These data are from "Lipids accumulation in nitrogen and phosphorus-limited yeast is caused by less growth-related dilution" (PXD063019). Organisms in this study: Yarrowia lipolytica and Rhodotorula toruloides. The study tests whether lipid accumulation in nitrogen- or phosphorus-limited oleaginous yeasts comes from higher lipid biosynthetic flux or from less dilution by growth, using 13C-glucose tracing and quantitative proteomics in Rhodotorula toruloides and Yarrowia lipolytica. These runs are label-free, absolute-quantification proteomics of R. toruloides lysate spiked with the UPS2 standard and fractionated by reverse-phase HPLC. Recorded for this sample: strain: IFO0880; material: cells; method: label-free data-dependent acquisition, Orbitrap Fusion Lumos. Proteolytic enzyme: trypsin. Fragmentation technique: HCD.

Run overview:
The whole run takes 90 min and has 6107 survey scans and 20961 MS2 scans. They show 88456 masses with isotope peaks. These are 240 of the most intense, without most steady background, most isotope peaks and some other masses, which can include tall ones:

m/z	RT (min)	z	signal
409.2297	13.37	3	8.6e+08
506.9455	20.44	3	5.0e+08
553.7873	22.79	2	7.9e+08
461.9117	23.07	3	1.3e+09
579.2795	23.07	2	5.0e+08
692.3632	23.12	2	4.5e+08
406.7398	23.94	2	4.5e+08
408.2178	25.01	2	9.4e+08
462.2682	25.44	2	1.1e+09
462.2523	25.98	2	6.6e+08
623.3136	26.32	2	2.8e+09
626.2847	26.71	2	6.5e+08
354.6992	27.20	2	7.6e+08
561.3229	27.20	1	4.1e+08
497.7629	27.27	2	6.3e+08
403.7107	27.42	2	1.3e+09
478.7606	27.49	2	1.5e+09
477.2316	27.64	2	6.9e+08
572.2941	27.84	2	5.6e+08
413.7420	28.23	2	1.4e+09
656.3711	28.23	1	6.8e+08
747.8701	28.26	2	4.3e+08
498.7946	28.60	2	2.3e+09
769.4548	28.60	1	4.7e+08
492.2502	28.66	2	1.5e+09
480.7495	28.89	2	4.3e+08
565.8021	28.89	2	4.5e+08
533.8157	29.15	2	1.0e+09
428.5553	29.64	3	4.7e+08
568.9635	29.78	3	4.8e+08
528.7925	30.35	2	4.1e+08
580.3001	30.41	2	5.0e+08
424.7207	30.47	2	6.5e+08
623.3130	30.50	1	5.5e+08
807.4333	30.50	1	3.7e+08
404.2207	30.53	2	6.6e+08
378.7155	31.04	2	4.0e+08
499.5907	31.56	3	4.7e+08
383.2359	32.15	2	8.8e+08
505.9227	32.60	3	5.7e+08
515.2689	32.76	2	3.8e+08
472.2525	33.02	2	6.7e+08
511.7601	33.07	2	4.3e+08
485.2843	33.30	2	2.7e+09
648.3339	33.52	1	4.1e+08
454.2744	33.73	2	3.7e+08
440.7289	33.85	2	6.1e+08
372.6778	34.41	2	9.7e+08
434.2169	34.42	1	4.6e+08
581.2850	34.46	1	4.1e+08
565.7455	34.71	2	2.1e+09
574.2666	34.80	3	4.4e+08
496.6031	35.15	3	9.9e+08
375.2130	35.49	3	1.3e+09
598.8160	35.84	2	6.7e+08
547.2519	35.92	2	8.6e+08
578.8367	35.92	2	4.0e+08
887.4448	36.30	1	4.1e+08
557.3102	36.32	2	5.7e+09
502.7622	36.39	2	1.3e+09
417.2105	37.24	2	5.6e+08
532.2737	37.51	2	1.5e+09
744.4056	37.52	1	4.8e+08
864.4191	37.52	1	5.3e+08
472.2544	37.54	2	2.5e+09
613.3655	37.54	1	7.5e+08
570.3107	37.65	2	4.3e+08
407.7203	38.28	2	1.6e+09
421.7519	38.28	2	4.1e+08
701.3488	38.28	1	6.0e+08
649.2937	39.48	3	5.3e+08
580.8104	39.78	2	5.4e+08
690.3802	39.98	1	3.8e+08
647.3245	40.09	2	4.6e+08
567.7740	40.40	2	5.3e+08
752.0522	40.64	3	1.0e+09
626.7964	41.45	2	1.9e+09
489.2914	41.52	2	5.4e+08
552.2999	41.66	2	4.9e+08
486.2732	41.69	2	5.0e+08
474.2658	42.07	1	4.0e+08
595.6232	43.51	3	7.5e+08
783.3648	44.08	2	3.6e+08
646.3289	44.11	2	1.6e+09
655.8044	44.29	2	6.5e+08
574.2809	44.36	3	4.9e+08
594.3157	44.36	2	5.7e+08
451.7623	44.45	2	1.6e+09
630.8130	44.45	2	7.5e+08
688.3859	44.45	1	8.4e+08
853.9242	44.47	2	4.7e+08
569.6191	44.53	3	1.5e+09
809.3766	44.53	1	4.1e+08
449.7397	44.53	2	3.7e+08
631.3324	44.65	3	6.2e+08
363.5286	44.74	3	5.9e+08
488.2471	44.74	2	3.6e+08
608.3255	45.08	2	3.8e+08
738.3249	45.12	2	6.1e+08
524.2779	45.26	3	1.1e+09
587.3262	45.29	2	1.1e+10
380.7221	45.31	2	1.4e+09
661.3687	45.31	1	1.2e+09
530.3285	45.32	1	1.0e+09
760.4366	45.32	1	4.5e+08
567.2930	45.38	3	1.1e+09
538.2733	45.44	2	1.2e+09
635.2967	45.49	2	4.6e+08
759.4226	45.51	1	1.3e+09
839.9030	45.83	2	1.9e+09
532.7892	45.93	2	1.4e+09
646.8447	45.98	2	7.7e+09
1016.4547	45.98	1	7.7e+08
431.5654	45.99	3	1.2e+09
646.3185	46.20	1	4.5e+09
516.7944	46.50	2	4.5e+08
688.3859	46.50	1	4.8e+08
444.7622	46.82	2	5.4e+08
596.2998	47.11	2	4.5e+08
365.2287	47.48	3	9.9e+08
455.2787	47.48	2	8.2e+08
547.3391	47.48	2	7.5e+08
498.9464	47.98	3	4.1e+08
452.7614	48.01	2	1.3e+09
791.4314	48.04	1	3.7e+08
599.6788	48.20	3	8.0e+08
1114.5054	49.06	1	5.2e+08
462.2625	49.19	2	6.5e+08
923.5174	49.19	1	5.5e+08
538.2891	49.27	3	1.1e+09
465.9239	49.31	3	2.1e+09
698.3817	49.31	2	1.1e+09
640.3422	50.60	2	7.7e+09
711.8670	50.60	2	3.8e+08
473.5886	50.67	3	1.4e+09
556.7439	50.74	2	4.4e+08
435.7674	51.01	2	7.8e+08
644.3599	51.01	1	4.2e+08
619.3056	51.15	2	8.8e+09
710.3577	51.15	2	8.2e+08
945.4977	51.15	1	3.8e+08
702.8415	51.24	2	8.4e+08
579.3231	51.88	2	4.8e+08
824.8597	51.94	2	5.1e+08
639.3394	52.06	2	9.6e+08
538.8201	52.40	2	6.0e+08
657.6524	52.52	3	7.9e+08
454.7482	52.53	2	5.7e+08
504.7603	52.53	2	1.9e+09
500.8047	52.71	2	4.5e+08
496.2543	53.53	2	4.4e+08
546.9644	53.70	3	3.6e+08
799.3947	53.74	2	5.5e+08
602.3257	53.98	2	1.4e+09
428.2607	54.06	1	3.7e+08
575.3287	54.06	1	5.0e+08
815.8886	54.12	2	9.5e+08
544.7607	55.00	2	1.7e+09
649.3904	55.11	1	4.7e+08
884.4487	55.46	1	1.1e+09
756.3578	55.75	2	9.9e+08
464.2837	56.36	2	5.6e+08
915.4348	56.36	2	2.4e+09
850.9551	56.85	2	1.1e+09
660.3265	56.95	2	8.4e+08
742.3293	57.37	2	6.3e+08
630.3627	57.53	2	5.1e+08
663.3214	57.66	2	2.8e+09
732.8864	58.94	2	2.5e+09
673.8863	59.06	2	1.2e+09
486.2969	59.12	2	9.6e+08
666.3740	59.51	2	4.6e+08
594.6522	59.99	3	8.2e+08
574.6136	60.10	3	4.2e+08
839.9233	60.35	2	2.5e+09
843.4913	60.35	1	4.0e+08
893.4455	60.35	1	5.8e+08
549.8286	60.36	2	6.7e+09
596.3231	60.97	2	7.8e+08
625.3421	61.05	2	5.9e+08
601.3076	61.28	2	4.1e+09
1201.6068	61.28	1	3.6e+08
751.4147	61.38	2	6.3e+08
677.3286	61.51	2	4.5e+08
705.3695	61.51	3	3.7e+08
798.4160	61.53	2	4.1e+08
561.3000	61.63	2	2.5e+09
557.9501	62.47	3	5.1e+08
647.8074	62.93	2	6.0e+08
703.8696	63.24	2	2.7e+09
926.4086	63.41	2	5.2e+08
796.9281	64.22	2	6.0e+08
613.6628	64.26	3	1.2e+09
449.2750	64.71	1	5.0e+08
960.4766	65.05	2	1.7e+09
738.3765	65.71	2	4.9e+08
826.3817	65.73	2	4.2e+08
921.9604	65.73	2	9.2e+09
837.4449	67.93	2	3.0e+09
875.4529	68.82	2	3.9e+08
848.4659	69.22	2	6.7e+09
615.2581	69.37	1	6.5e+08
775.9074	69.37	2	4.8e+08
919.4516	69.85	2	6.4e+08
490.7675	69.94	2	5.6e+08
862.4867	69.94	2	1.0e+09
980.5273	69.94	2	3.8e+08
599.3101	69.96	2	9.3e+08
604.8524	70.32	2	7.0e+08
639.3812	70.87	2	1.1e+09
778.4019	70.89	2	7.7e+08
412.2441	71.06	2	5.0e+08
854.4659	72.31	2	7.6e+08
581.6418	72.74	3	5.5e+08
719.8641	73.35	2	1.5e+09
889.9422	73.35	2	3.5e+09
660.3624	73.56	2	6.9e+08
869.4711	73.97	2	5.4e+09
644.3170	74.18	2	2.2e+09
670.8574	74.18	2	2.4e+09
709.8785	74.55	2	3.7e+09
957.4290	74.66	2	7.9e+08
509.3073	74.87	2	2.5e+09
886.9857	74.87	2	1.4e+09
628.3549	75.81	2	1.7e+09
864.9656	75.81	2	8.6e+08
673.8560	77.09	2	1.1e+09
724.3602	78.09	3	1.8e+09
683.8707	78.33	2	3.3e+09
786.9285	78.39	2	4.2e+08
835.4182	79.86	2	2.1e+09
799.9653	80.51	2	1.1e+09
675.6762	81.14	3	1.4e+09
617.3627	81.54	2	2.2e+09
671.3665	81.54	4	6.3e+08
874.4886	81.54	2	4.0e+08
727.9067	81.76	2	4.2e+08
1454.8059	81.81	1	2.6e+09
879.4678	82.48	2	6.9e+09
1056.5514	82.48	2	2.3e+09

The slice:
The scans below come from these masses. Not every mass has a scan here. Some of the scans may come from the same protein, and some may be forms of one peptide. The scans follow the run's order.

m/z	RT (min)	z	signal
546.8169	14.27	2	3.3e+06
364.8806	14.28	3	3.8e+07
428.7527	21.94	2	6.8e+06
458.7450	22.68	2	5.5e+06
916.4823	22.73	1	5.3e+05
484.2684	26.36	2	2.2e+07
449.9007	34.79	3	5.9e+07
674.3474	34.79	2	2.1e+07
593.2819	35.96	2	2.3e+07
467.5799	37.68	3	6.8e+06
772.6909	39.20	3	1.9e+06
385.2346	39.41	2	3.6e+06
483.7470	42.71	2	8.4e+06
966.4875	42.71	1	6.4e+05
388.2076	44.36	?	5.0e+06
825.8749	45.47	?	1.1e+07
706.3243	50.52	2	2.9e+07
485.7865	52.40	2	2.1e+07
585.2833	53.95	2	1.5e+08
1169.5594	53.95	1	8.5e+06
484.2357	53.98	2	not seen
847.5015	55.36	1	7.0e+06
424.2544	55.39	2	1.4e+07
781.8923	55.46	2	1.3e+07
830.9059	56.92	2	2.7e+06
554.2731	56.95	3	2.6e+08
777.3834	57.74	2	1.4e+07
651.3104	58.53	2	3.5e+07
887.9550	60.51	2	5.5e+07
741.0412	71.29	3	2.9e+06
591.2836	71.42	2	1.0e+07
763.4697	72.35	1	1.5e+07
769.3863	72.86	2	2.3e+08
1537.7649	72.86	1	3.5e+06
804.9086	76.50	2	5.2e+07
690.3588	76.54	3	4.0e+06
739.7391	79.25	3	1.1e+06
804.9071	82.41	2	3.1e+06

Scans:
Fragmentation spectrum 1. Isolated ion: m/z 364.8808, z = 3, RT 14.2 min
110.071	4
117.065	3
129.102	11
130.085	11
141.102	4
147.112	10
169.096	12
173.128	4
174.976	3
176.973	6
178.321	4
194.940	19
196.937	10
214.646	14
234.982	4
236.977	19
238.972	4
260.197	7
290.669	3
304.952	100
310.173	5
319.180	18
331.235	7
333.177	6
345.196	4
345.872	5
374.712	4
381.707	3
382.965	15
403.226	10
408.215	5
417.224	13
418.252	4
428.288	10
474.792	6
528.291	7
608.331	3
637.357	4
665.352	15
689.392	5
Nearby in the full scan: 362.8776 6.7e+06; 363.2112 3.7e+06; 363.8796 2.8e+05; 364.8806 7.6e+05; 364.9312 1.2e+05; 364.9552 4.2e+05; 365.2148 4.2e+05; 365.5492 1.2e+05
ID: GSINRHPALK
Confidence: fairly high, 95%
Explained peaks: y1 at 147.112 | y2 at 260.197 | y3 at 331.235 | y4 at 428.288 | y4++ at 214.646 | y7++ at 418.252 | y8++ at 474.792 | y9+++ at 345.872 | b5 at 528.291 | b6 at 665.352 | b6++ at 333.177 | b7++ at 381.707 | b8++ at 417.224 | y1-H2O at 129.102 | y1-NH3 at 130.085 | b8-H2O++ at 408.215 | a2 at 117.065 | a6 at 637.357 | Imm-H at 110.071

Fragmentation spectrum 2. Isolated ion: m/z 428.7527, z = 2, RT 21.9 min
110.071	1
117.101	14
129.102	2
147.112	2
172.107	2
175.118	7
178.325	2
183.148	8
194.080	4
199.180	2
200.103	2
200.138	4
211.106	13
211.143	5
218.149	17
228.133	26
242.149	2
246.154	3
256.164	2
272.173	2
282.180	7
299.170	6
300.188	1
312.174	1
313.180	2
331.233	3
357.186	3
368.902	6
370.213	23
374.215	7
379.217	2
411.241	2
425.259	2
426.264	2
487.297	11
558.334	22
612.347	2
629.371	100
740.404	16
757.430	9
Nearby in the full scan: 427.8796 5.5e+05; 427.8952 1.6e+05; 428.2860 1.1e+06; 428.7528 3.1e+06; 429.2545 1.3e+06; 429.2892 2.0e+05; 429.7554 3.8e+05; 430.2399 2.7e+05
ID: VQAALQAR
Confidence: high, 99%
Explained peaks: y1 at 175.118 | y2 at 246.154 | y3 at 374.215 | y4 at 487.297 | y5 at 558.334 | y6 at 629.371 | y7 at 757.430 | y7++ at 379.217 | b2 at 228.133 | b3 at 299.170 | b4 at 370.213 | y3-NH3 at 357.186 | y6-NH3 at 612.347 | y7-NH3 at 740.404 | b2-NH3 at 211.106 | a2 at 200.138 | QA-CO internal at 172.107 | QA internal at 200.103 | LQ internal at 242.149 | AAL internal at 256.164

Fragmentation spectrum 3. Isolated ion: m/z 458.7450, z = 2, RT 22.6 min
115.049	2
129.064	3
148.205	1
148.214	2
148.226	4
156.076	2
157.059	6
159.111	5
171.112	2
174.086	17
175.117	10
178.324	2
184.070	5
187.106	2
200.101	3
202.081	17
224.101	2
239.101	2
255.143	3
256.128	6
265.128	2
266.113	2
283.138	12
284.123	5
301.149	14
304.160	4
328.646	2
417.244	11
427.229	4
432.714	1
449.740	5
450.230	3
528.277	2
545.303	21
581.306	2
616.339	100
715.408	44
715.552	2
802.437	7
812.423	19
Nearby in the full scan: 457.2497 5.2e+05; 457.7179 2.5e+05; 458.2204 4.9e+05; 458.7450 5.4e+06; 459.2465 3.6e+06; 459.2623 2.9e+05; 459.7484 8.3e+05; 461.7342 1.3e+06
ID: NSVAQIER
Confidence: high, 99%
Explained peaks: y1 at 175.117 | y2 at 304.160 | y3 at 417.244 | y4 at 545.303 | y5 at 616.339 | y6 at 715.408 | y7 at 802.437 | b2 at 202.081 | b3 at 301.149 | y4-NH3 at 528.277 | b2-H2O at 184.070 | b3-H2O at 283.138 | b3-NH3 at 284.123 | a2 at 174.086 | precursor-H2O++ at 449.740 | precursor-NH3++ at 450.230 | SV-CO internal at 159.111 | VA internal at 171.112 | SV internal at 187.106 | AQ internal at 200.101

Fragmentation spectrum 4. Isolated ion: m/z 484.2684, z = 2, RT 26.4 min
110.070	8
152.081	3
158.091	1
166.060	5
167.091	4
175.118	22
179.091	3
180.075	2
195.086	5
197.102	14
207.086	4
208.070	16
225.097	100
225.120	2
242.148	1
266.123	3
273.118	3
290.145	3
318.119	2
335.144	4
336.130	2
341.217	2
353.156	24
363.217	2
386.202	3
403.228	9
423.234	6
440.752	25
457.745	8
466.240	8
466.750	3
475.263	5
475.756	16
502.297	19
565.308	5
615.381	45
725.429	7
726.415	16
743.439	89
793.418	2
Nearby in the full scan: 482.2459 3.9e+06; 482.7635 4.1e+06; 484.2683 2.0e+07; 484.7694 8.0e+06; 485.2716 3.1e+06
ID: SHQLVLDR
Confidence: high, 99%
Explained peaks: y1 at 175.118 | y2 at 290.145 | y3 at 403.228 | y4 at 502.297 | y5 at 615.381 | y6 at 743.439 | y7++ at 440.752 | b2 at 225.097 | b3 at 353.156 | b4 at 466.240 | b5 at 565.308 | b7 at 793.418 | y1-NH3 at 158.091 | y2-NH3 at 273.118 | y3-NH3 at 386.202 | y6-H2O at 725.429 | y6-NH3 at 726.415 | y6-H2O++ at 363.217 | b2-H2O at 207.086 | b3-H2O at 335.144 | b3-NH3 at 336.130 | a2 at 197.102 | precursor-H2O++ at 475.263 | precursor-NH3++ at 475.756 | QL internal at 242.148 | HQ internal at 266.123 | QLV internal at 341.217 | Imm-H at 110.070

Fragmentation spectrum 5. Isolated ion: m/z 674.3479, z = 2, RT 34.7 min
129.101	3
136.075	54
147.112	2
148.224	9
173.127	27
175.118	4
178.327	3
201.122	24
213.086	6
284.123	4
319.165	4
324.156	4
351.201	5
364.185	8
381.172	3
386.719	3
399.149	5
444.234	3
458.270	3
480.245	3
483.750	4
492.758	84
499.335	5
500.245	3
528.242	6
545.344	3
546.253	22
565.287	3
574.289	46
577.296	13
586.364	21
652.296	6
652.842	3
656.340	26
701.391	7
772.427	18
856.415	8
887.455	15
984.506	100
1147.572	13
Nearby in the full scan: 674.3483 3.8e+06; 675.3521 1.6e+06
ID: SLYPDADSPVRK
Confidence: high, 99%
Explained peaks: y1 at 147.112 | y4 at 499.335 | y5 at 586.364 | y6 at 701.391 | y6++ at 351.201 | y7 at 772.427 | y7++ at 386.719 | y8 at 887.455 | y8++ at 444.234 | y9 at 984.506 | y9++ at 492.758 | y10 at 1147.572 | y10++ at 574.289 | b2 at 201.122 | b3 at 364.185 | y1-H2O at 129.101 | y9-H2O++ at 483.750 | y10-H2O++ at 565.287 | a2 at 173.127 | PD internal at 213.086 | PDA internal at 284.123 | PDAD internal at 399.149 | Imm-Y at 136.075

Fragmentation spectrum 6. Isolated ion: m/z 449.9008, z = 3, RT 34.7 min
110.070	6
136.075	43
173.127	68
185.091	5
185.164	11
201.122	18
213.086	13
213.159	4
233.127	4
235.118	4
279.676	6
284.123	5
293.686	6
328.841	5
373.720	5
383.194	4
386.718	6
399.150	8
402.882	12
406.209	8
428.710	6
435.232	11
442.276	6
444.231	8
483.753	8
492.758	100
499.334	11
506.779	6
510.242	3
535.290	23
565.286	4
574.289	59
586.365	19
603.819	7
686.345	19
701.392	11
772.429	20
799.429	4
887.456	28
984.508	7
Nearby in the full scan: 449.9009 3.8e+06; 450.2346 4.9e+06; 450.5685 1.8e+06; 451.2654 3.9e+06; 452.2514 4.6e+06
The same neutral mass as scan 5, at another charge and at about the same time. Shared peaks include that scan's y6, y7, y7++, y8, y8++, y9, y9++ and y10++.
ID: SLYPDADSPVRK
Confidence: high, 99%
Explained peaks: y4 at 499.334 | y5 at 586.365 | y5++ at 293.686 | y6 at 701.392 | y7 at 772.429 | y7++ at 386.718 | y8 at 887.456 | y8++ at 444.231 | y9 at 984.508 | y9++ at 492.758 | y9+++ at 328.841 | y10++ at 574.289 | y10+++ at 383.194 | b2 at 201.122 | y9-H2O++ at 483.753 | y10-H2O++ at 565.286 | a2 at 173.127 | SP internal at 185.091 | PD internal at 213.086 | PDA internal at 284.123 | PDAD internal at 399.150 | Imm-Y at 136.075

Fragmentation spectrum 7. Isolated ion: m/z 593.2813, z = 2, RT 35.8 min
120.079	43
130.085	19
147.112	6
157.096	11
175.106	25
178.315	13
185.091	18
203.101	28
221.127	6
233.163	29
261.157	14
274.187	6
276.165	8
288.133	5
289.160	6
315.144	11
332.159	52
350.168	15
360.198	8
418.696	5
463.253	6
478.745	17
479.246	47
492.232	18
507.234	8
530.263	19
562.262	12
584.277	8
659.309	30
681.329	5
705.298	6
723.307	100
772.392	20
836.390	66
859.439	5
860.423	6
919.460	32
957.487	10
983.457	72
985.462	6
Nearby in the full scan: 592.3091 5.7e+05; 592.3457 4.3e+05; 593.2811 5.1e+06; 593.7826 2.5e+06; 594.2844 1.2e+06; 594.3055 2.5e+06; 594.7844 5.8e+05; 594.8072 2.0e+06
ID: TTFLESM(ox)ANR
Confidence: high, 99%
Explained peaks: y2 at 289.160 | y3 at 360.198 | y4 at 507.234 | y6 at 723.307 | y7 at 836.390 | y7++ at 418.696 | y8 at 983.457 | y8++ at 492.232 | b2 at 203.101 | b3 at 350.168 | b4 at 463.253 | y5-CH4SO at 530.263 | y6-CH4SO at 659.309 | y6-H2O at 705.298 | y7-CH4SO at 772.392 | y8-CH4SO at 919.460 | b2-H2O at 185.091 | b3-H2O at 332.159 | a2 at 175.106 | precursor-H2O++ at 584.277 | FL-CO internal at 233.163 | FL internal at 261.157 | Imm-F at 120.079

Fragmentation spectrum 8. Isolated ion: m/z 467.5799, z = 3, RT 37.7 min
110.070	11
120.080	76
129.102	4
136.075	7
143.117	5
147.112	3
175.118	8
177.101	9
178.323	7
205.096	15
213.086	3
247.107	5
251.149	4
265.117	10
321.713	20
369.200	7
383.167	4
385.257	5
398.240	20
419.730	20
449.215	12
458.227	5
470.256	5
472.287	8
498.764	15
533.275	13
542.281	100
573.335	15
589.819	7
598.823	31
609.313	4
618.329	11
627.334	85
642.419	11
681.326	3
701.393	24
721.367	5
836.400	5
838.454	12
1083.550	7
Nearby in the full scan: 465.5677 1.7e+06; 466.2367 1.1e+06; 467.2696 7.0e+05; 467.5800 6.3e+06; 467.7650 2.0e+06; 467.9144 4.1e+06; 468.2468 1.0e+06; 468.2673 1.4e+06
ID: FGISGTHQTSPIR
Confidence: high, 99%
Explained peaks: y1 at 175.118 | y3 at 385.257 | y4 at 472.287 | y5 at 573.335 | y6 at 701.393 | y7 at 838.454 | y7++ at 419.730 | y8++ at 470.256 | y9++ at 498.764 | y10 at 1083.550 | y10++ at 542.281 | y11++ at 598.823 | y12++ at 627.334 | b2 at 205.096 | y10-H2O++ at 533.275 | y11-H2O++ at 589.819 | y12-H2O++ at 618.329 | a2 at 177.101 | SGTH internal at 383.167 | Imm-H at 110.070 | Imm-F at 120.080

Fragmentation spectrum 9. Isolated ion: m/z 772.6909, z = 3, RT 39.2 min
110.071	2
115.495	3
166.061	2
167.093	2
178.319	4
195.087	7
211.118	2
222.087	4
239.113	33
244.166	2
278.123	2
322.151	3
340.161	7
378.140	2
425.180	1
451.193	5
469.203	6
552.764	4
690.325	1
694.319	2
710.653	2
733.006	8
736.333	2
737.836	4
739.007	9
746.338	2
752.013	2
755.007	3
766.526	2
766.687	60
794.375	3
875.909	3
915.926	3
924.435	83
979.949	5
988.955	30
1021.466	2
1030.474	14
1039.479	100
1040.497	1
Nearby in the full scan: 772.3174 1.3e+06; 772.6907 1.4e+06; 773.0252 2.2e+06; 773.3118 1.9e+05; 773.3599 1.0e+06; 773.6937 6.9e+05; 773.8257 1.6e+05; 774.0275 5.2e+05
ID: no peptide assigned

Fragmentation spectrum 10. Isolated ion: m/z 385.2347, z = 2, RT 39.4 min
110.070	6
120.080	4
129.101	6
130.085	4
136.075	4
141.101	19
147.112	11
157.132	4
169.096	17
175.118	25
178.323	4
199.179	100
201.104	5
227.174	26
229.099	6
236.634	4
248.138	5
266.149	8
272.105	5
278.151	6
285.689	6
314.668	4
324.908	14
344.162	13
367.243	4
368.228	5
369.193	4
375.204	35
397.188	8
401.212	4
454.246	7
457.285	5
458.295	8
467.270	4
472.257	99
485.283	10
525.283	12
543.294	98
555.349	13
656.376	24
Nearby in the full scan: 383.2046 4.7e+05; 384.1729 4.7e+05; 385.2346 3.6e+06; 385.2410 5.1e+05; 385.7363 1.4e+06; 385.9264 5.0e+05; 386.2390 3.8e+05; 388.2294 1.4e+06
ID: IIAPPMK
Confidence: high, 99%
Explained peaks: y1 at 147.112 | y2 at 278.151 | y3 at 375.204 | y4 at 472.257 | y4++ at 236.634 | y5 at 543.294 | y6 at 656.376 | b2 at 227.174 | y1-H2O at 129.101 | y1-NH3 at 130.085 | y4-H2O at 454.246 | a2 at 199.179 | AP-CO internal at 141.101 | AP internal at 169.096 | PM-CO internal at 201.104 | PM internal at 229.099 | APP internal at 266.149 | APPM internal at 397.188

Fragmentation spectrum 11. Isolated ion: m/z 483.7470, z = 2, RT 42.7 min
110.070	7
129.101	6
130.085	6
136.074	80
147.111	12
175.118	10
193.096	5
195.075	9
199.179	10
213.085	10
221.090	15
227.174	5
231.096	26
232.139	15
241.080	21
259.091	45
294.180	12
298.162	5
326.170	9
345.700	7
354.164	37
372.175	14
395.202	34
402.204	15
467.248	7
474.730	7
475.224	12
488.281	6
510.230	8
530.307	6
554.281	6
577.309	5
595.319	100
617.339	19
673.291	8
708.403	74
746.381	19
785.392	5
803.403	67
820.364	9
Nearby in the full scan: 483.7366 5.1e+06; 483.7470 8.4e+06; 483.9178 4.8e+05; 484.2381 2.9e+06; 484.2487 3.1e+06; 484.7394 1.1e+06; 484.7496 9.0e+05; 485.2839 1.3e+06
ID: EELLSYGR
Confidence: high, 98%
Explained peaks: y1 at 175.118 | y2 at 232.139 | y3 at 395.202 | y5 at 595.319 | y5++ at 298.162 | y6 at 708.403 | b2 at 259.091 | b3 at 372.175 | y5-H2O at 577.309 | y6-H2O++ at 345.700 | b2-H2O at 241.080 | b3-H2O at 354.164 | b4-H2O at 467.248 | b5-H2O at 554.281 | a2 at 231.096 | YG-CO internal at 193.096 | LL-CO internal at 199.179 | YG internal at 221.090 | LL internal at 227.174 | Imm-Y at 136.074

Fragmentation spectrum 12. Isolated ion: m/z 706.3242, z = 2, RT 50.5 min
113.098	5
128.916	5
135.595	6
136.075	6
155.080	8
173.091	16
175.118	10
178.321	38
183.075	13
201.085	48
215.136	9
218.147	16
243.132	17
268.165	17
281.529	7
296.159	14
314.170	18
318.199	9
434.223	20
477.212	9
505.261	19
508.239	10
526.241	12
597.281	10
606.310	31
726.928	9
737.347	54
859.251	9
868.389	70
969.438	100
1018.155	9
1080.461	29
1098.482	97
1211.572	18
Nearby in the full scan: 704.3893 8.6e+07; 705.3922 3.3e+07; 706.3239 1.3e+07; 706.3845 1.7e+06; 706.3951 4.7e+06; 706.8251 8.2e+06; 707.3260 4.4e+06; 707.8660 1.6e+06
ID: EAIETMMTATDAK
Confidence: high, 99%
Explained peaks: y2 at 218.147 | y4 at 434.223 | y5 at 505.261 | y6 at 606.310 | y7 at 737.347 | y8 at 868.389 | y9 at 969.438 | y10 at 1098.482 | y11 at 1211.572 | b2 at 201.085 | b3 at 314.170 | y10-H2O at 1080.461 | y11-H2O++ at 597.281 | b2-H2O at 183.075 | b3-H2O at 296.159 | a2 at 173.091 | IE internal at 243.132

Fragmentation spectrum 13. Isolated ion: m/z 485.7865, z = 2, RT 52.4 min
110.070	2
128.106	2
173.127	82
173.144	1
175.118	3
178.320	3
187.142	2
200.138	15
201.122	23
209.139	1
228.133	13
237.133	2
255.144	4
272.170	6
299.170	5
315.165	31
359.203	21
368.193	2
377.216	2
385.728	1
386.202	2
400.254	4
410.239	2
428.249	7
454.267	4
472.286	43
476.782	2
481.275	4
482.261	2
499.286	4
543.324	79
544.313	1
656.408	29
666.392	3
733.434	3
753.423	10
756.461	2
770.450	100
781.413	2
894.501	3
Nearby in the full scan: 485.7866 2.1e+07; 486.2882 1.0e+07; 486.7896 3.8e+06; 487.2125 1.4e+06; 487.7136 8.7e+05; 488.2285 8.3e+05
ID: SINLALSPR
Confidence: high, 99%
Explained peaks: y1 at 175.118 | y2 at 272.170 | y3 at 359.203 | y4 at 472.286 | y5 at 543.324 | y6 at 656.408 | y7 at 770.450 | y7++ at 385.728 | b2 at 201.122 | b3 at 315.165 | b4 at 428.249 | b5 at 499.286 | y2-NH3 at 255.144 | y4-NH3++ at 228.133 | y7-NH3 at 753.423 | y7-NH3++ at 377.216 | b4-H2O at 410.239 | b5-H2O at 481.275 | b5-NH3 at 482.261 | a2 at 173.127 | a4 at 400.254 | precursor-H2O++ at 476.782 | NLA internal at 299.170

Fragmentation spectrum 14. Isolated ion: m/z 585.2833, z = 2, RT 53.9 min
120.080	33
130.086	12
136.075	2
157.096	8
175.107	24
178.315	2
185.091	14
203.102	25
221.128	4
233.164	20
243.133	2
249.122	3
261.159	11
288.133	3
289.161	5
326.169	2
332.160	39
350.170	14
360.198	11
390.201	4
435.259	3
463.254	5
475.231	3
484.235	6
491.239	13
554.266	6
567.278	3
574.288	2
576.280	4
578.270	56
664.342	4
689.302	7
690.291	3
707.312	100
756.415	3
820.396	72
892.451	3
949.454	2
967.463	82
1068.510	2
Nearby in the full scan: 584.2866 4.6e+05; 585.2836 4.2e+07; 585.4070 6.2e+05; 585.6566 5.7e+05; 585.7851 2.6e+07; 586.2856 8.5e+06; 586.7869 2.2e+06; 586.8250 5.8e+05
Against scan 7, this peptide measures about 16.00 Da lighter. Recurring here: scan 7's b2, b3, b4, y2 and y3. Shifted by that mass, divided by the ion's charge: scan 7's y4 to 491.239, y6 to 707.312, y7 to 820.396, y8 to 967.463, y8++ to 484.235.
ID: TTFLESMANR
Confidence: high, 99%
Explained peaks: y2 at 289.161 | y3 at 360.198 | y4 at 491.239 | y5 at 578.270 | y6 at 707.312 | y7 at 820.396 | y8 at 967.463 | y8++ at 484.235 | y9 at 1068.510 | b2 at 203.102 | b3 at 350.170 | b4 at 463.254 | y6-H2O at 689.302 | y6-NH3 at 690.291 | y8-H2O at 949.454 | y8-H2O++ at 475.231 | b2-H2O at 185.091 | b3-H2O at 332.160 | b5-H2O at 574.288 | a2 at 175.107 | a4 at 435.259 | precursor-H2O++ at 576.280 | TF-CO internal at 221.128 | FL-CO internal at 233.164 | LE internal at 243.133 | TF internal at 249.122 | FL internal at 261.159 | FLE internal at 390.201 | Imm-F at 120.080

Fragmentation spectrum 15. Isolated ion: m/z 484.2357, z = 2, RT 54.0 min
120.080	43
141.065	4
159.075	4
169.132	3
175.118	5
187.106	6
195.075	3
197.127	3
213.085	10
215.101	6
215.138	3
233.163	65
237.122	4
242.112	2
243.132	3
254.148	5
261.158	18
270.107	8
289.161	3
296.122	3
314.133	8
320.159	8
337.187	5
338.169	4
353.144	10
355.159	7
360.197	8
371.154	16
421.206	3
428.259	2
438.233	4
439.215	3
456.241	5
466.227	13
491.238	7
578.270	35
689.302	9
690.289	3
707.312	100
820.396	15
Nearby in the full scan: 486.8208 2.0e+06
Relative to scan 14, this peptide measures about 202.10 Da lighter. Recurring here: that scan's y2, y3, y4, y5, y6 and y7. Moved by the same mass: scan 14's b4 to 261.158 (b2 here).
ID: FLESMANR
Confidence: high, 99%
Explained peaks: y1 at 175.118 | y2 at 289.161 | y3 at 360.197 | y4 at 491.238 | y5 at 578.270 | y6 at 707.312 | y7 at 820.396 | b2 at 261.158 | y6-H2O at 689.302 | y6-NH3 at 690.289 | a2 at 233.163 | LE-CO internal at 215.138 | LE internal at 243.132 | Imm-F at 120.080

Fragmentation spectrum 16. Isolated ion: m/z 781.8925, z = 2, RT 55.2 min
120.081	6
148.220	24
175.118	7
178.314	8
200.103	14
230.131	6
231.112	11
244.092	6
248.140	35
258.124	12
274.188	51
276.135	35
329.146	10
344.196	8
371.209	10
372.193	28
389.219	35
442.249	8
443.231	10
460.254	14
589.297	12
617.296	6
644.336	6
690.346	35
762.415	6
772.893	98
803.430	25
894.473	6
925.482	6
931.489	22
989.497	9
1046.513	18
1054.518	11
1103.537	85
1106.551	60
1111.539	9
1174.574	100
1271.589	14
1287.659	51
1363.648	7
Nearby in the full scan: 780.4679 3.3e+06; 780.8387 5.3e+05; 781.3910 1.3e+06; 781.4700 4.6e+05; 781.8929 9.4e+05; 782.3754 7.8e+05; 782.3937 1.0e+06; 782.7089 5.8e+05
ID: QFIAGDQLTEADVR
Confidence: high, 99%
Explained peaks: y1 at 175.118 | y2 at 274.188 | y5 at 589.297 | y6 at 690.346 | y7 at 803.430 | y8 at 931.489 | y9 at 1046.513 | y12 at 1287.659 | y12++ at 644.336 | b2 at 276.135 | b3 at 389.219 | b4 at 460.254 | b10 at 1103.537 | b11 at 1174.574 | b2-H2O at 258.124 | b3-H2O at 371.209 | b3-NH3 at 372.193 | b4-H2O at 442.249 | b4-NH3 at 443.231 | b12-H2O at 1271.589 | a2 at 248.140 | precursor-H2O++ at 772.893 | DQ internal at 244.092 | Imm-F at 120.081
Apparently also in the isolation window: AQEQPDSFDVTLGR/2 at m/z 781.87, with b2 at 200.103 | b3 at 329.146 | y8 at 894.473 | y10 at 1106.551 | y12 at 1363.648

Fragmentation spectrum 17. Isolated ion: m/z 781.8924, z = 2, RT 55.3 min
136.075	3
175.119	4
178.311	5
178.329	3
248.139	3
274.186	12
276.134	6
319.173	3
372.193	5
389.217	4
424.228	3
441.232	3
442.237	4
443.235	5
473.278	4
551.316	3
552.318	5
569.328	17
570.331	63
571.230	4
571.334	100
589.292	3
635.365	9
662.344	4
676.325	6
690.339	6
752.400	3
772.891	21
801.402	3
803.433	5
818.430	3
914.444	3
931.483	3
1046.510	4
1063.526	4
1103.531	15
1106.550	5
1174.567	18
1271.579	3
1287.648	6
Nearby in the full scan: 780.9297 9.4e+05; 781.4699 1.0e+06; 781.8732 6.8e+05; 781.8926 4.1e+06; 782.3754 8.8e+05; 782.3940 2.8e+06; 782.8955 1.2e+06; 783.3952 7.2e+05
The same precursor as scan 16 and at about the same time. The peaks in common include scan 16's b11, y1, y2, y5, y6, y8, y9 and y12.
ID: QFIAGDQLTEADVR
Confidence: high, 99%
Explained peaks: y1 at 175.119 | y2 at 274.186 | y5 at 589.292 | y6 at 690.339 | y8 at 931.483 | y9 at 1046.510 | y12 at 1287.648 | b2 at 276.134 | b3 at 389.217 | b10 at 1103.531 | b11 at 1174.567 | y4-H2O at 442.237 | b3-NH3 at 372.193 | b12-H2O at 1271.579 | a2 at 248.139 | precursor-H2O++ at 772.891

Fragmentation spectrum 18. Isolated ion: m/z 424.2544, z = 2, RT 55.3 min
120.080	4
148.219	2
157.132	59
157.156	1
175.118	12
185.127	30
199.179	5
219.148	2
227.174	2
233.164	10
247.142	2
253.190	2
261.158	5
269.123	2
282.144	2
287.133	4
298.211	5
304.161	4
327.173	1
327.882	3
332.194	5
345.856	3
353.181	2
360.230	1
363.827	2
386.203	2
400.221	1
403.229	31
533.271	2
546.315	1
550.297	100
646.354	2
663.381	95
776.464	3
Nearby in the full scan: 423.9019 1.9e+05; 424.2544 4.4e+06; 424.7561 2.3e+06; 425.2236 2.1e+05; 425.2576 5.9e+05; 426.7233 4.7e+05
ID: ALIFVER
Confidence: high, 99%
Explained peaks: y1 at 175.118 | y2 at 304.161 | y3 at 403.229 | y4 at 550.297 | y5 at 663.381 | y5++ at 332.194 | y6 at 776.464 | b2 at 185.127 | b3 at 298.211 | y2-NH3 at 287.133 | y3-NH3 at 386.203 | y4-NH3 at 533.271 | y5-NH3 at 646.354 | a2 at 157.132 | LI-CO internal at 199.179 | FV-CO internal at 219.148 | LI internal at 227.174 | IF-CO internal at 233.164 | FV internal at 247.142 | IF internal at 261.158 | IFV internal at 360.230 | Imm-F at 120.080

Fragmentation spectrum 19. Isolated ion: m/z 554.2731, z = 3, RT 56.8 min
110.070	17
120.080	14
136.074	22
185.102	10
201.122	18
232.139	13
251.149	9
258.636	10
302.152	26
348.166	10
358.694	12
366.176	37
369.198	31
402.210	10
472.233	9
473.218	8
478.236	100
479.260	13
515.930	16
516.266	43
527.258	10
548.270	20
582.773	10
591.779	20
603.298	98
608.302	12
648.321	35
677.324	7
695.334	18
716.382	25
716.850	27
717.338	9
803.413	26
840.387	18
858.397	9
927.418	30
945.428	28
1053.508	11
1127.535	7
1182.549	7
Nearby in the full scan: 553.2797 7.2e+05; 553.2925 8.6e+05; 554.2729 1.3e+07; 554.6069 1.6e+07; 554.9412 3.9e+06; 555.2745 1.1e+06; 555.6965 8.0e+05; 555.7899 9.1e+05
ID: DIHIESYSLSFHGR
Confidence: high, 99%
Explained peaks: y2 at 232.139 | y3 at 369.198 | y3++ at 185.102 | y4 at 516.266 | y4++ at 258.636 | y5 at 603.298 | y5++ at 302.152 | y6 at 716.382 | y6++ at 358.694 | y7 at 803.413 | y7++ at 402.210 | y9 at 1053.508 | y9++ at 527.258 | y10 at 1182.549 | y10++ at 591.779 | y11++ at 648.321 | y12++ at 716.850 | y12+++ at 478.236 | y13+++ at 515.930 | b3 at 366.176 | b4 at 479.260 | b5 at 608.302 | b6 at 695.334 | b7 at 858.397 | b8 at 945.428 | b8++ at 473.218 | y10-H2O++ at 582.773 | b6-H2O at 677.324 | b7-H2O at 840.387 | b8-H2O at 927.418 | b10-H2O at 1127.535 | a2 at 201.122 | precursor-H2O+++ at 548.270 | IH internal at 251.149 | Imm-H at 110.070 | Imm-F at 120.080 | Imm-Y at 136.074

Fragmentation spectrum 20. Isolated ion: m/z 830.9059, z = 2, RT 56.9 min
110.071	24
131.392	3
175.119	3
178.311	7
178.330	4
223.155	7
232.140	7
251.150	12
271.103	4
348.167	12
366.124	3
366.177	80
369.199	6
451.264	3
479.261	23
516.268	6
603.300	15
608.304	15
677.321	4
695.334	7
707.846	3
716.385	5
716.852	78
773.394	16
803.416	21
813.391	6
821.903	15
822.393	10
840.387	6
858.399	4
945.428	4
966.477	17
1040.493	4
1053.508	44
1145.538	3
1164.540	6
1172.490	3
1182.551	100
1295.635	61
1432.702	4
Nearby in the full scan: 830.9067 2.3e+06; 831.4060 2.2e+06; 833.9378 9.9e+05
Same neutral mass as scan 19, in a different charge state and at about the same time. The peaks in common include scan 19's y3, y4, y5, y6, y7, y9, y10 and y12++.
ID: DIHIESYSLSFHGR
Confidence: high, 99%
Explained peaks: y1 at 175.119 | y2 at 232.140 | y3 at 369.199 | y4 at 516.268 | y5 at 603.300 | y6 at 716.385 | y7 at 803.416 | y8 at 966.477 | y9 at 1053.508 | y10 at 1182.551 | y11 at 1295.635 | y12 at 1432.702 | y12++ at 716.852 | y13++ at 773.394 | b3 at 366.177 | b4 at 479.261 | b5 at 608.304 | b6 at 695.334 | b7 at 858.399 | b8 at 945.428 | b10 at 1145.538 | y10-H2O at 1164.540 | y12-H2O++ at 707.846 | b3-H2O at 348.167 | b6-H2O at 677.321 | b7-H2O at 840.387 | a4 at 451.264 | precursor-H2O++ at 821.903 | precursor-NH3++ at 822.393 | IH-CO internal at 223.155 | IH internal at 251.150 | Imm-H at 110.071

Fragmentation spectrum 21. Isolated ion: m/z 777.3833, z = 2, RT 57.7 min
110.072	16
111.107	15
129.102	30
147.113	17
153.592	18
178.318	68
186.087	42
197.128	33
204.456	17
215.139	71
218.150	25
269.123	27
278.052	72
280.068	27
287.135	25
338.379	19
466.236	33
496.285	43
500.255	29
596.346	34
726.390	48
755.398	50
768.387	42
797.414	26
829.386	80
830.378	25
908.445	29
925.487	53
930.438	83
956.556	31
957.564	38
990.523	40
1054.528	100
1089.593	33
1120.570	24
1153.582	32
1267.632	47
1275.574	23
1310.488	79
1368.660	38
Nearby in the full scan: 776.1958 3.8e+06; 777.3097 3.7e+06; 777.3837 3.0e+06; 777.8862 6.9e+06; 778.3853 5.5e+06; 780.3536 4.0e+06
ID: NATNVEQAFLTM(ox)AK
Confidence: high, 99%
Explained peaks: y1 at 147.113 | y2 at 218.150 | y4 at 466.236 | y6 at 726.390 | y7 at 797.414 | y8 at 925.487 | y9 at 1054.528 | y10 at 1153.582 | y11 at 1267.632 | y12 at 1368.660 | b2 at 186.087 | b3 at 287.135 | b5 at 500.255 | y1-H2O at 129.102 | y8-NH3 at 908.445 | y9-CH4SO at 990.523 | y10-CH4SO at 1089.593 | b3-H2O at 269.123 | precursor-H2O++ at 768.387

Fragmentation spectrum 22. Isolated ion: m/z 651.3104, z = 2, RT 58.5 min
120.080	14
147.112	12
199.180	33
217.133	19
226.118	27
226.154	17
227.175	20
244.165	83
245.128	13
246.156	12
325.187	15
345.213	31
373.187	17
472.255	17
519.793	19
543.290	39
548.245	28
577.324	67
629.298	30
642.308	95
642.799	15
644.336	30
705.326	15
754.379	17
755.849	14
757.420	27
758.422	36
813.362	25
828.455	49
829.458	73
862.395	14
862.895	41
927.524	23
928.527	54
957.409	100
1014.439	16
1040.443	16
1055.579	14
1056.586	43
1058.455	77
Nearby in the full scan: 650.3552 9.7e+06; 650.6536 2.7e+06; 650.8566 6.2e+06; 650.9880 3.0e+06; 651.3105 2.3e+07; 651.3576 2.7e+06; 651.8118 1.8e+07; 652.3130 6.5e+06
ID: RFEDFFDTPK
Confidence: fairly high, 90%
Explained peaks: y1 at 147.112 | y2 at 244.165 | y3 at 345.213 | y6 at 754.379 | b4 at 548.245 | b7 at 957.409 | b8 at 1058.455 | y2-H2O at 226.154 | b8-H2O at 1040.443 | precursor-H2O++ at 642.308 | precursor-NH3++ at 642.799 | Imm-F at 120.080

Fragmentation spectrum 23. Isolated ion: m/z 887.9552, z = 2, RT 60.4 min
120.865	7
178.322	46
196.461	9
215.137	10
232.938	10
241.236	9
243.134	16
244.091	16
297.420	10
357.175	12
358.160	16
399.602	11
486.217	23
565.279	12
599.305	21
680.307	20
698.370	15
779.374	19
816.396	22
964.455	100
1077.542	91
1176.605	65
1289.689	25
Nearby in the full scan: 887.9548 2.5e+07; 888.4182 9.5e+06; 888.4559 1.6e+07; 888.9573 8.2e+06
ID: LEDQLVLGQVDTTDTK
Confidence: low, 50%
Other possibilities: LEDQIVLGQVDTTDTK [low, 50%]
The I/L forms fit the peaks equally well.
Explained peaks (top candidate): y5 at 565.279 | y6 at 680.307 | y7 at 779.374 | y9 at 964.455 | y10 at 1077.542 | y11 at 1176.605 | y12 at 1289.689 | b2 at 243.134 | b3 at 358.160 | b4 at 486.217 | b5 at 599.305 | b6 at 698.370 | a2 at 215.137 | DQ internal at 244.091 | DQL internal at 357.175

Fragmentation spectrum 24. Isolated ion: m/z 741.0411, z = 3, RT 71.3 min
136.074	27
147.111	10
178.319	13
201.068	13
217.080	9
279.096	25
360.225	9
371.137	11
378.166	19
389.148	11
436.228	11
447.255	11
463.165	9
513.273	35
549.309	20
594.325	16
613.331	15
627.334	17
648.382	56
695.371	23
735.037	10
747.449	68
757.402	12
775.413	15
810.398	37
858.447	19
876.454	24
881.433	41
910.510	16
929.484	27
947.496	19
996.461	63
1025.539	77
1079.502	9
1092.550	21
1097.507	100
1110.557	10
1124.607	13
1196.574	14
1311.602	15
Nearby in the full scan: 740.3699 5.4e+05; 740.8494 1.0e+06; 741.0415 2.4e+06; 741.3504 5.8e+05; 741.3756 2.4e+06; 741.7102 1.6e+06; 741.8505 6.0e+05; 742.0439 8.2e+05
ID: GAHGIIVVYDVTDADTFSNVK
Confidence: high, 99%
Explained peaks: y1 at 147.111 | y3 at 360.225 | y4 at 447.255 | y5 at 594.325 | y6 at 695.371 | y7 at 810.398 | y8 at 881.433 | y9 at 996.461 | y10 at 1097.507 | y11 at 1196.574 | y12 at 1311.602 | b5 at 436.228 | b6 at 549.309 | b7 at 648.382 | b8 at 747.449 | b9 at 910.510 | b10 at 1025.539 | b10++ at 513.273 | b11 at 1124.607 | b12++ at 613.331 | y10-H2O at 1079.502 | precursor-H2O+++ at 735.037 | TD internal at 217.080 | YD internal at 279.096 | VYD internal at 378.166 | Imm-Y at 136.074

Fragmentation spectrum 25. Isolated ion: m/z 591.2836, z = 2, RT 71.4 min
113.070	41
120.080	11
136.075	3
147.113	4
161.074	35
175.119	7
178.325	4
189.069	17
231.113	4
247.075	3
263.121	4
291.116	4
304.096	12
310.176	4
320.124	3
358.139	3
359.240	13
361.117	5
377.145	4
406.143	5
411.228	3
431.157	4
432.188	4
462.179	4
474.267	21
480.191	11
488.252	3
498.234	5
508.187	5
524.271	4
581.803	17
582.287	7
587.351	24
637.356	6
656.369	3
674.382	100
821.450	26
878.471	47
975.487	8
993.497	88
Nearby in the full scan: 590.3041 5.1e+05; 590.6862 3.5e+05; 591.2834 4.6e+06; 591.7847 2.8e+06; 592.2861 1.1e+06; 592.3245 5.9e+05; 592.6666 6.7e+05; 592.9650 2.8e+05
ID: GMDGFSLDALR
Confidence: high, 99%
Explained peaks: y1 at 175.119 | y3 at 359.240 | y4 at 474.267 | y5 at 587.351 | y6 at 674.382 | y7 at 821.450 | y7++ at 411.228 | y8 at 878.471 | y9 at 993.497 | b2 at 189.069 | b3 at 304.096 | b4 at 361.117 | b5 at 508.187 | y6-H2O at 656.369 | y9-H2O at 975.487 | y9-H2O++ at 488.252 | a2 at 161.074 | a5 at 480.191 | MD internal at 247.075 | DGF internal at 320.124 | Imm-F at 120.080

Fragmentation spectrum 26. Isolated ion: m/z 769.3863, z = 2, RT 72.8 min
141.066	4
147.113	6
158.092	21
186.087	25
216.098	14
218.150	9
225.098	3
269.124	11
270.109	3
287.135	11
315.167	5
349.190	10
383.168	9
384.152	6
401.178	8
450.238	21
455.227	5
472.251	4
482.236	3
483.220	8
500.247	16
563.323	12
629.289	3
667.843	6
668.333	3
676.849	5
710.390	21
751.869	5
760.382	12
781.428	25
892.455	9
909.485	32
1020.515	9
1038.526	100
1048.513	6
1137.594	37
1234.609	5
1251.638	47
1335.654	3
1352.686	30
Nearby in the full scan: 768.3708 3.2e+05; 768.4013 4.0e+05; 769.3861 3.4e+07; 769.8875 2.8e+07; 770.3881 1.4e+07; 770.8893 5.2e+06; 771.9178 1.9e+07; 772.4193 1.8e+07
Compared with scan 21, the neutral mass is about 15.99 Da lighter. The peaks in common include that scan's b2, b3, b5, y1 and y2. Shifted by that mass: that scan's y4 to 450.238, y6 to 710.390, y7 to 781.428, y8 to 909.485, y9 to 1038.526.
ID: NATNVEQAFLTMAK
Confidence: high, 99%
Explained peaks: y1 at 147.113 | y2 at 218.150 | y3 at 349.190 | y4 at 450.238 | y5 at 563.323 | y6 at 710.390 | y7 at 781.428 | y8 at 909.485 | y9 at 1038.526 | y10 at 1137.594 | y11 at 1251.638 | y12 at 1352.686 | y12++ at 676.849 | b2 at 186.087 | b3 at 287.135 | b4 at 401.178 | b5 at 500.247 | b6 at 629.289 | y8-NH3 at 892.455 | y9-H2O at 1020.515 | y11-NH3 at 1234.609 | y12-NH3 at 1335.654 | y12-H2O++ at 667.843 | y12-NH3++ at 668.333 | b3-H2O at 269.124 | b3-NH3 at 270.109 | b4-H2O at 383.168 | b4-NH3 at 384.152 | b5-H2O at 482.236 | b5-NH3 at 483.220 | a2 at 158.092 | a5 at 472.251 | precursor-H2O++ at 760.382 | TN internal at 216.098 | TNV internal at 315.167

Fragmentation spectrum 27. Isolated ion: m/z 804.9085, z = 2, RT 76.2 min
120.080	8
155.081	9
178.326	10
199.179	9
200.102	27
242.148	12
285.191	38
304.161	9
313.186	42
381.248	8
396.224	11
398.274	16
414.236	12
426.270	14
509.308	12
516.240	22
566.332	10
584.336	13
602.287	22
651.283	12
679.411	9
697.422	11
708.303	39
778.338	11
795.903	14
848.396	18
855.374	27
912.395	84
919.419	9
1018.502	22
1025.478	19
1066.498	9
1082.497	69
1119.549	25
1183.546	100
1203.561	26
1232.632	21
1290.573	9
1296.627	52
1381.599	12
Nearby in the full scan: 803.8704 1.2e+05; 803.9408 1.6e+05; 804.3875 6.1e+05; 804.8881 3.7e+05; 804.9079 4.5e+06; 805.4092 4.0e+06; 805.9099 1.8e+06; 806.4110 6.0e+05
ID: AGAILTGLGFGPEM(ox)MK
Confidence: low, 50%
Other possibilities: AGAILTGLGFGPEMM(ox)K [low, 45%]
The fragments leave the site open.
Explained peaks (top candidate): y5 at 651.283 | y6 at 708.303 | y7 at 855.374 | y8 at 912.395 | y9 at 1025.478 | y10 at 1082.497 | y11 at 1183.546 | y12 at 1296.627 | b3 at 200.102 | b4 at 313.186 | b5 at 426.270 | b7 at 584.336 | b8 at 697.422 | y8-CH4SO at 848.396 | y10-CH4SO at 1018.502 | y11-CH4SO at 1119.549 | y12-CH4SO at 1232.632 | b6-H2O at 509.308 | b7-H2O at 566.332 | b8-H2O at 679.411 | a4 at 285.191 | a5 at 398.274 | precursor-H2O++ at 795.903 | GP internal at 155.081 | GAI internal at 242.148 | Imm-F at 120.080

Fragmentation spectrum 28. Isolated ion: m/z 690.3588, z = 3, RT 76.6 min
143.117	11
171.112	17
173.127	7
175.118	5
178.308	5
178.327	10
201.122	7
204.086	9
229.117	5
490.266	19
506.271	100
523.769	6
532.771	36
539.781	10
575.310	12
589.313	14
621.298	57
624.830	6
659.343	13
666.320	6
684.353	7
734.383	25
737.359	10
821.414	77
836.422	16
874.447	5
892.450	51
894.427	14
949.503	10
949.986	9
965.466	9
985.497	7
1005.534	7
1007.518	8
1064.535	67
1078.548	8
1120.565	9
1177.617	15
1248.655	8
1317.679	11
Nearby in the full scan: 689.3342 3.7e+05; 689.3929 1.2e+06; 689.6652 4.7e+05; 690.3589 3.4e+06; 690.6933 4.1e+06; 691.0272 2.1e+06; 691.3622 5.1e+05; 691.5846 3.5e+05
ID: VAATN(deam)HAAVLDLASIDPYAR
Confidence: fairly high, 90%
Explained peaks: y1 at 175.118 | y4 at 506.271 | y5 at 621.298 | y6 at 734.383 | y7 at 821.414 | y8 at 892.450 | y9 at 1005.534 | y10 at 1120.565 | y18++ at 949.986 | y19++ at 985.497 | b2 at 171.112 | b7 at 666.320 | b8 at 737.359 | b9 at 836.422 | b10 at 949.503 | b11 at 1064.535 | b11++ at 532.771 | b12 at 1177.617 | b12++ at 589.313 | b13 at 1248.655 | b13++ at 624.830 | y8-H2O at 874.447 | b11-H2O++ at 523.769 | b14-H2O at 1317.679 | b14-H2O++ at 659.343 | a2 at 143.117 | precursor-H2O+++ at 684.353 | SI-CO internal at 173.127 | SI internal at 201.122 | LD internal at 229.117

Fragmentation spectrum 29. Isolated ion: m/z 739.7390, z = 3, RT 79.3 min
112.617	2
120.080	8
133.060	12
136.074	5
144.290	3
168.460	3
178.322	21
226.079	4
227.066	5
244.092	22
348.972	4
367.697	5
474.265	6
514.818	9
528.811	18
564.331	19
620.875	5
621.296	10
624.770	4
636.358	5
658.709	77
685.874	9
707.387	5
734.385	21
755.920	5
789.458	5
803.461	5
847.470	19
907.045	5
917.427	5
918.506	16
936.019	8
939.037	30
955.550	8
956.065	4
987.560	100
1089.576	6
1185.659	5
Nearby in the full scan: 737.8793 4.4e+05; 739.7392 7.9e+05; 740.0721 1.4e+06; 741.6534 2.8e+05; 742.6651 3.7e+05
ID: DQPPLRPLDGPIAIIM(ox)TPTR
Confidence: high, 99%
Explained peaks: y4 at 474.265 | y5 at 621.296 | y6 at 734.385 | y6++ at 367.697 | y7 at 847.470 | y8 at 918.506 | y11 at 1185.659 | y14++ at 755.920 | y17++ at 939.037 | y18++ at 987.560 | y18+++ at 658.709 | b2 at 244.092 | b6 at 707.387 | b10 at 1089.576 | b13++ at 685.874 | b2-H2O at 226.079 | b2-NH3 at 227.066

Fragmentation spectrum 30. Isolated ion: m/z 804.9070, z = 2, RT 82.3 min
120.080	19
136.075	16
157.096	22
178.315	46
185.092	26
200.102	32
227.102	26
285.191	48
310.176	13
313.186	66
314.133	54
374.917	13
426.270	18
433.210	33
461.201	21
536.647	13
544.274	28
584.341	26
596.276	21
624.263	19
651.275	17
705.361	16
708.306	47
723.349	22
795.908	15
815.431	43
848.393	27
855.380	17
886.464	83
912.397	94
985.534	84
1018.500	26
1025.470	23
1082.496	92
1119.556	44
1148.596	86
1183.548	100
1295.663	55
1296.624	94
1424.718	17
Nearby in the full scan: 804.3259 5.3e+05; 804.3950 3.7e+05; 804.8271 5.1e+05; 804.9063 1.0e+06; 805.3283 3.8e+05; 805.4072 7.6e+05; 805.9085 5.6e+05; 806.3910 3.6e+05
ID: AGAILTGLGFGPEM(ox)MK
Confidence: low, 50%
Other possibilities: AGAILTGLGFGPEMM(ox)K [low, 45%]
The fragments leave the site open.
Explained peaks (top candidate): y5 at 651.275 | y6 at 708.306 | y7 at 855.380 | y8 at 912.397 | y9 at 1025.470 | y10 at 1082.496 | y11 at 1183.548 | y12 at 1296.624 | y13++ at 705.361 | b3 at 200.102 | b4 at 313.186 | b5 at 426.270 | b7 at 584.341 | y8-CH4SO at 848.393 | y10-CH4SO at 1018.500 | a4 at 285.191 | precursor-H2O++ at 795.908 | PE internal at 227.102 | Imm-F at 120.080

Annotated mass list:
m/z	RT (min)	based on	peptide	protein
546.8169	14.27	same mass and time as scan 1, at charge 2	GSINRHPALK	RHTO0S02e05600g1_1 (A0A061AHT5)
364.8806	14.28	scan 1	GSINRHPALK	RHTO0S02e05600g1_1 (A0A061AHT5)
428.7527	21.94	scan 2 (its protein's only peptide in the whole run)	VQAALQAR	BY PROTMAP: gi|472582340|gb|EMS20032.1| GDP-fucose protein O-fucosyltransferase [Rhodosporidium toruloides NP11] gi|647400245|emb|CDR45531.1| RHTO0S11e01640g1_1 [Rhodosporidium toruloides] (A0A0K3CEX2) (rests on one peptide)
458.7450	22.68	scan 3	NSVAQIER	RHTO0S02e05600g1_1 (A0A061AHT5)
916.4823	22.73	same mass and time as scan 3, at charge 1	NSVAQIER	RHTO0S02e05600g1_1 (A0A061AHT5)
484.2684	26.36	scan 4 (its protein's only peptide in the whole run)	SHQLVLDR	Uncharacterized protein (A0A2T0AFX5) (rests on one peptide)
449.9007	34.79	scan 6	SLYPDADSPVRK	Mitochondrial fission process protein 1 (A0A511KG76)
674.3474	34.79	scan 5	SLYPDADSPVRK	Mitochondrial fission process protein 1 (A0A511KG76)
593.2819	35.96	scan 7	TTFLESM(ox)ANR	RHTO0S02e05600g1_1 (A0A061AHT5)
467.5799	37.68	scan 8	FGISGTHQTSPIR	RHTO0S02e05600g1_1 (A0A061AHT5)
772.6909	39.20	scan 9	unlabelled	-
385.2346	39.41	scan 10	IIAPPMK	BY PROTMAP: gi|472582658|gb|EMS20336.1| 3-methyl-2-oxobutanoate hydroxymethyltransferase [Rhodosporidium toruloides NP11] gi|647399021|emb|CDR43385.1| RHTO0S08e01156g1_1 [Rhodosporidium toruloides] (A0A0K3CEB1)
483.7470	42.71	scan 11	EELLSYGR	BY PROTMAP: gi|472582658|gb|EMS20336.1| 3-methyl-2-oxobutanoate hydroxymethyltransferase [Rhodosporidium toruloides NP11] gi|647399021|emb|CDR43385.1| RHTO0S08e01156g1_1 [Rhodosporidium toruloides] (A0A0K3CEB1)
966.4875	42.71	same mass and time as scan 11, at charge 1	EELLSYGR	BY PROTMAP: gi|472582658|gb|EMS20336.1| 3-methyl-2-oxobutanoate hydroxymethyltransferase [Rhodosporidium toruloides NP11] gi|647399021|emb|CDR43385.1| RHTO0S08e01156g1_1 [Rhodosporidium toruloides] (A0A0K3CEB1)
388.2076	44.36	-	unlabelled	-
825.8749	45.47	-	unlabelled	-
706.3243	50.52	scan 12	EAIETMMTATDAK	BY PROTMAP: gi|472582658|gb|EMS20336.1| 3-methyl-2-oxobutanoate hydroxymethyltransferase [Rhodosporidium toruloides NP11] gi|647399021|emb|CDR43385.1| RHTO0S08e01156g1_1 [Rhodosporidium toruloides] (A0A0K3CEB1)
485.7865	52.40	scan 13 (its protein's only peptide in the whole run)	SINLALSPR	Kynurenine 3-monooxygenase (A0A0K3C8J6) (rests on one peptide)
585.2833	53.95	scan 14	TTFLESMANR	RHTO0S02e05600g1_1 (A0A061AHT5)
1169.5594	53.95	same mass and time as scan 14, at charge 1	TTFLESMANR	RHTO0S02e05600g1_1 (A0A061AHT5)
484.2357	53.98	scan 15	FLESMANR	RHTO0S02e05600g1_1 (A0A061AHT5)
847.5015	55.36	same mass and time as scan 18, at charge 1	ALIFVER	BY PROTMAP: gi|342319919|gb|EGU11864.1| Pre-mRNA-processing ATP-dependent RNA helicase PRP5 [Rhodotorula glutinis ATCC 204091] (A0A0K3CDE0)
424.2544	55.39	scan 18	ALIFVER	BY PROTMAP: gi|342319919|gb|EGU11864.1| Pre-mRNA-processing ATP-dependent RNA helicase PRP5 [Rhodotorula glutinis ATCC 204091] (A0A0K3CDE0)
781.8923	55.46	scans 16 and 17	QFIAGDQLTEADVR	Glutathione-S-transferase (A0A0K3CPH2)
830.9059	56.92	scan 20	DIHIESYSLSFHGR	RHTO0S02e05600g1_1 (A0A061AHT5)
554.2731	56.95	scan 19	DIHIESYSLSFHGR	RHTO0S02e05600g1_1 (A0A061AHT5)
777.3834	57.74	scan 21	NATNVEQAFLTM(ox)AK	GTP-binding protein ypt1 (A0A061BNB7)
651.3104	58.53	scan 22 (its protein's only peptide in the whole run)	RFEDFFDTPK	BY PROTMAP: gi|647402510|emb|CDR48743.1| RHTO0S20e00408g1_1 [Rhodosporidium toruloides] (A0A0K3CQA9) (rests on one peptide)
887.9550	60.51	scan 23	LEDQLVLGQVDTTDTK (I or L uncertain)	Mitochondrial fission process protein 1 (A0A511KG76)
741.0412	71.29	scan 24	GAHGIIVVYDVTDADTFSNVK	GTP-binding protein ypt1 (A0A061BNB7)
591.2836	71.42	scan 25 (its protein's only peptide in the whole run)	GMDGFSLDALR	Thioesterase domain-containing protein (A0A2T0A213) (rests on one peptide)
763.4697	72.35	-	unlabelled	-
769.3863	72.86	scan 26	NATNVEQAFLTMAK	GTP-binding protein ypt1 (A0A061BNB7)
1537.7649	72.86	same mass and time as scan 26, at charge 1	NATNVEQAFLTMAK	GTP-binding protein ypt1 (A0A061BNB7)
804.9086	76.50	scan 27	AGAILTGLGFGPEM(ox)MK (site uncertain)	RHTO0S02e05600g1_1 (A0A061AHT5)
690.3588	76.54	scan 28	VAATN(deam)HAAVLDLASIDPYAR	BY PROTMAP: gi|472582658|gb|EMS20336.1| 3-methyl-2-oxobutanoate hydroxymethyltransferase [Rhodosporidium toruloides NP11] gi|647399021|emb|CDR43385.1| RHTO0S08e01156g1_1 [Rhodosporidium toruloides] (A0A0K3CEB1)
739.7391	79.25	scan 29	DQPPLRPLDGPIAIIM(ox)TPTR	BY PROTMAP: gi|342319919|gb|EGU11864.1| Pre-mRNA-processing ATP-dependent RNA helicase PRP5 [Rhodotorula glutinis ATCC 204091] (A0A0K3CDE0)
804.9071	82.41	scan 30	AGAILTGLGFGPEM(ox)MK (site uncertain)	RHTO0S02e05600g1_1 (A0A061AHT5)

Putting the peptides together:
- Scans 1, 3, 7, 8, 14, 15, 19, 20, 27 and 30: 7 peptides of RHTO0S02e05600g1_1 (RHTO0S_02e05600g, A0A061AHT5). These scans cover residues 79-92, 119-128, 204-219, 449-458, 503-515 and 611-618 of its 629 residues.
- Scans 5, 6 and 23: 2 peptides of Mitochondrial fission process protein 1 (Rt10032_c06g2932, A0A511KG76). These scans cover residues 18-33 and 193-204 of its 225 residues.
- Scans 10, 11, 12 and 28: 4 peptides of BY PROTMAP: gi|472582658|gb|EMS20336.1| 3-methyl-2-oxobutanoate hydroxymethyltransferase [Rhodosporidium toruloides NP11] gi|647399021|emb|CDR43385.1| RHTO0S08e01156g1_1 [Rhodosporidium toruloides] (FGENESH: predicted gene_5.303, A0A0K3CEB1). These scans cover residues 16-35, 73-85, 319-326 and 503-509 of its 688 residues.
- Scans 18 and 29: 2 peptides of BY PROTMAP: gi|342319919|gb|EGU11864.1| Pre-mRNA-processing ATP-dependent RNA helicase PRP5 [Rhodotorula glutinis ATCC 204091] (FGENESH: predicted gene_2.226, A0A0K3CDE0). These scans cover residues 638-657 and 827-833 of its 1534 residues.
- Scans 21, 24 and 26: 2 peptides of GTP-binding protein ypt1 (RHTO0S_18e02498g, A0A061BNB7). These scans cover residues 80-100 and 154-167 of its 205 residues.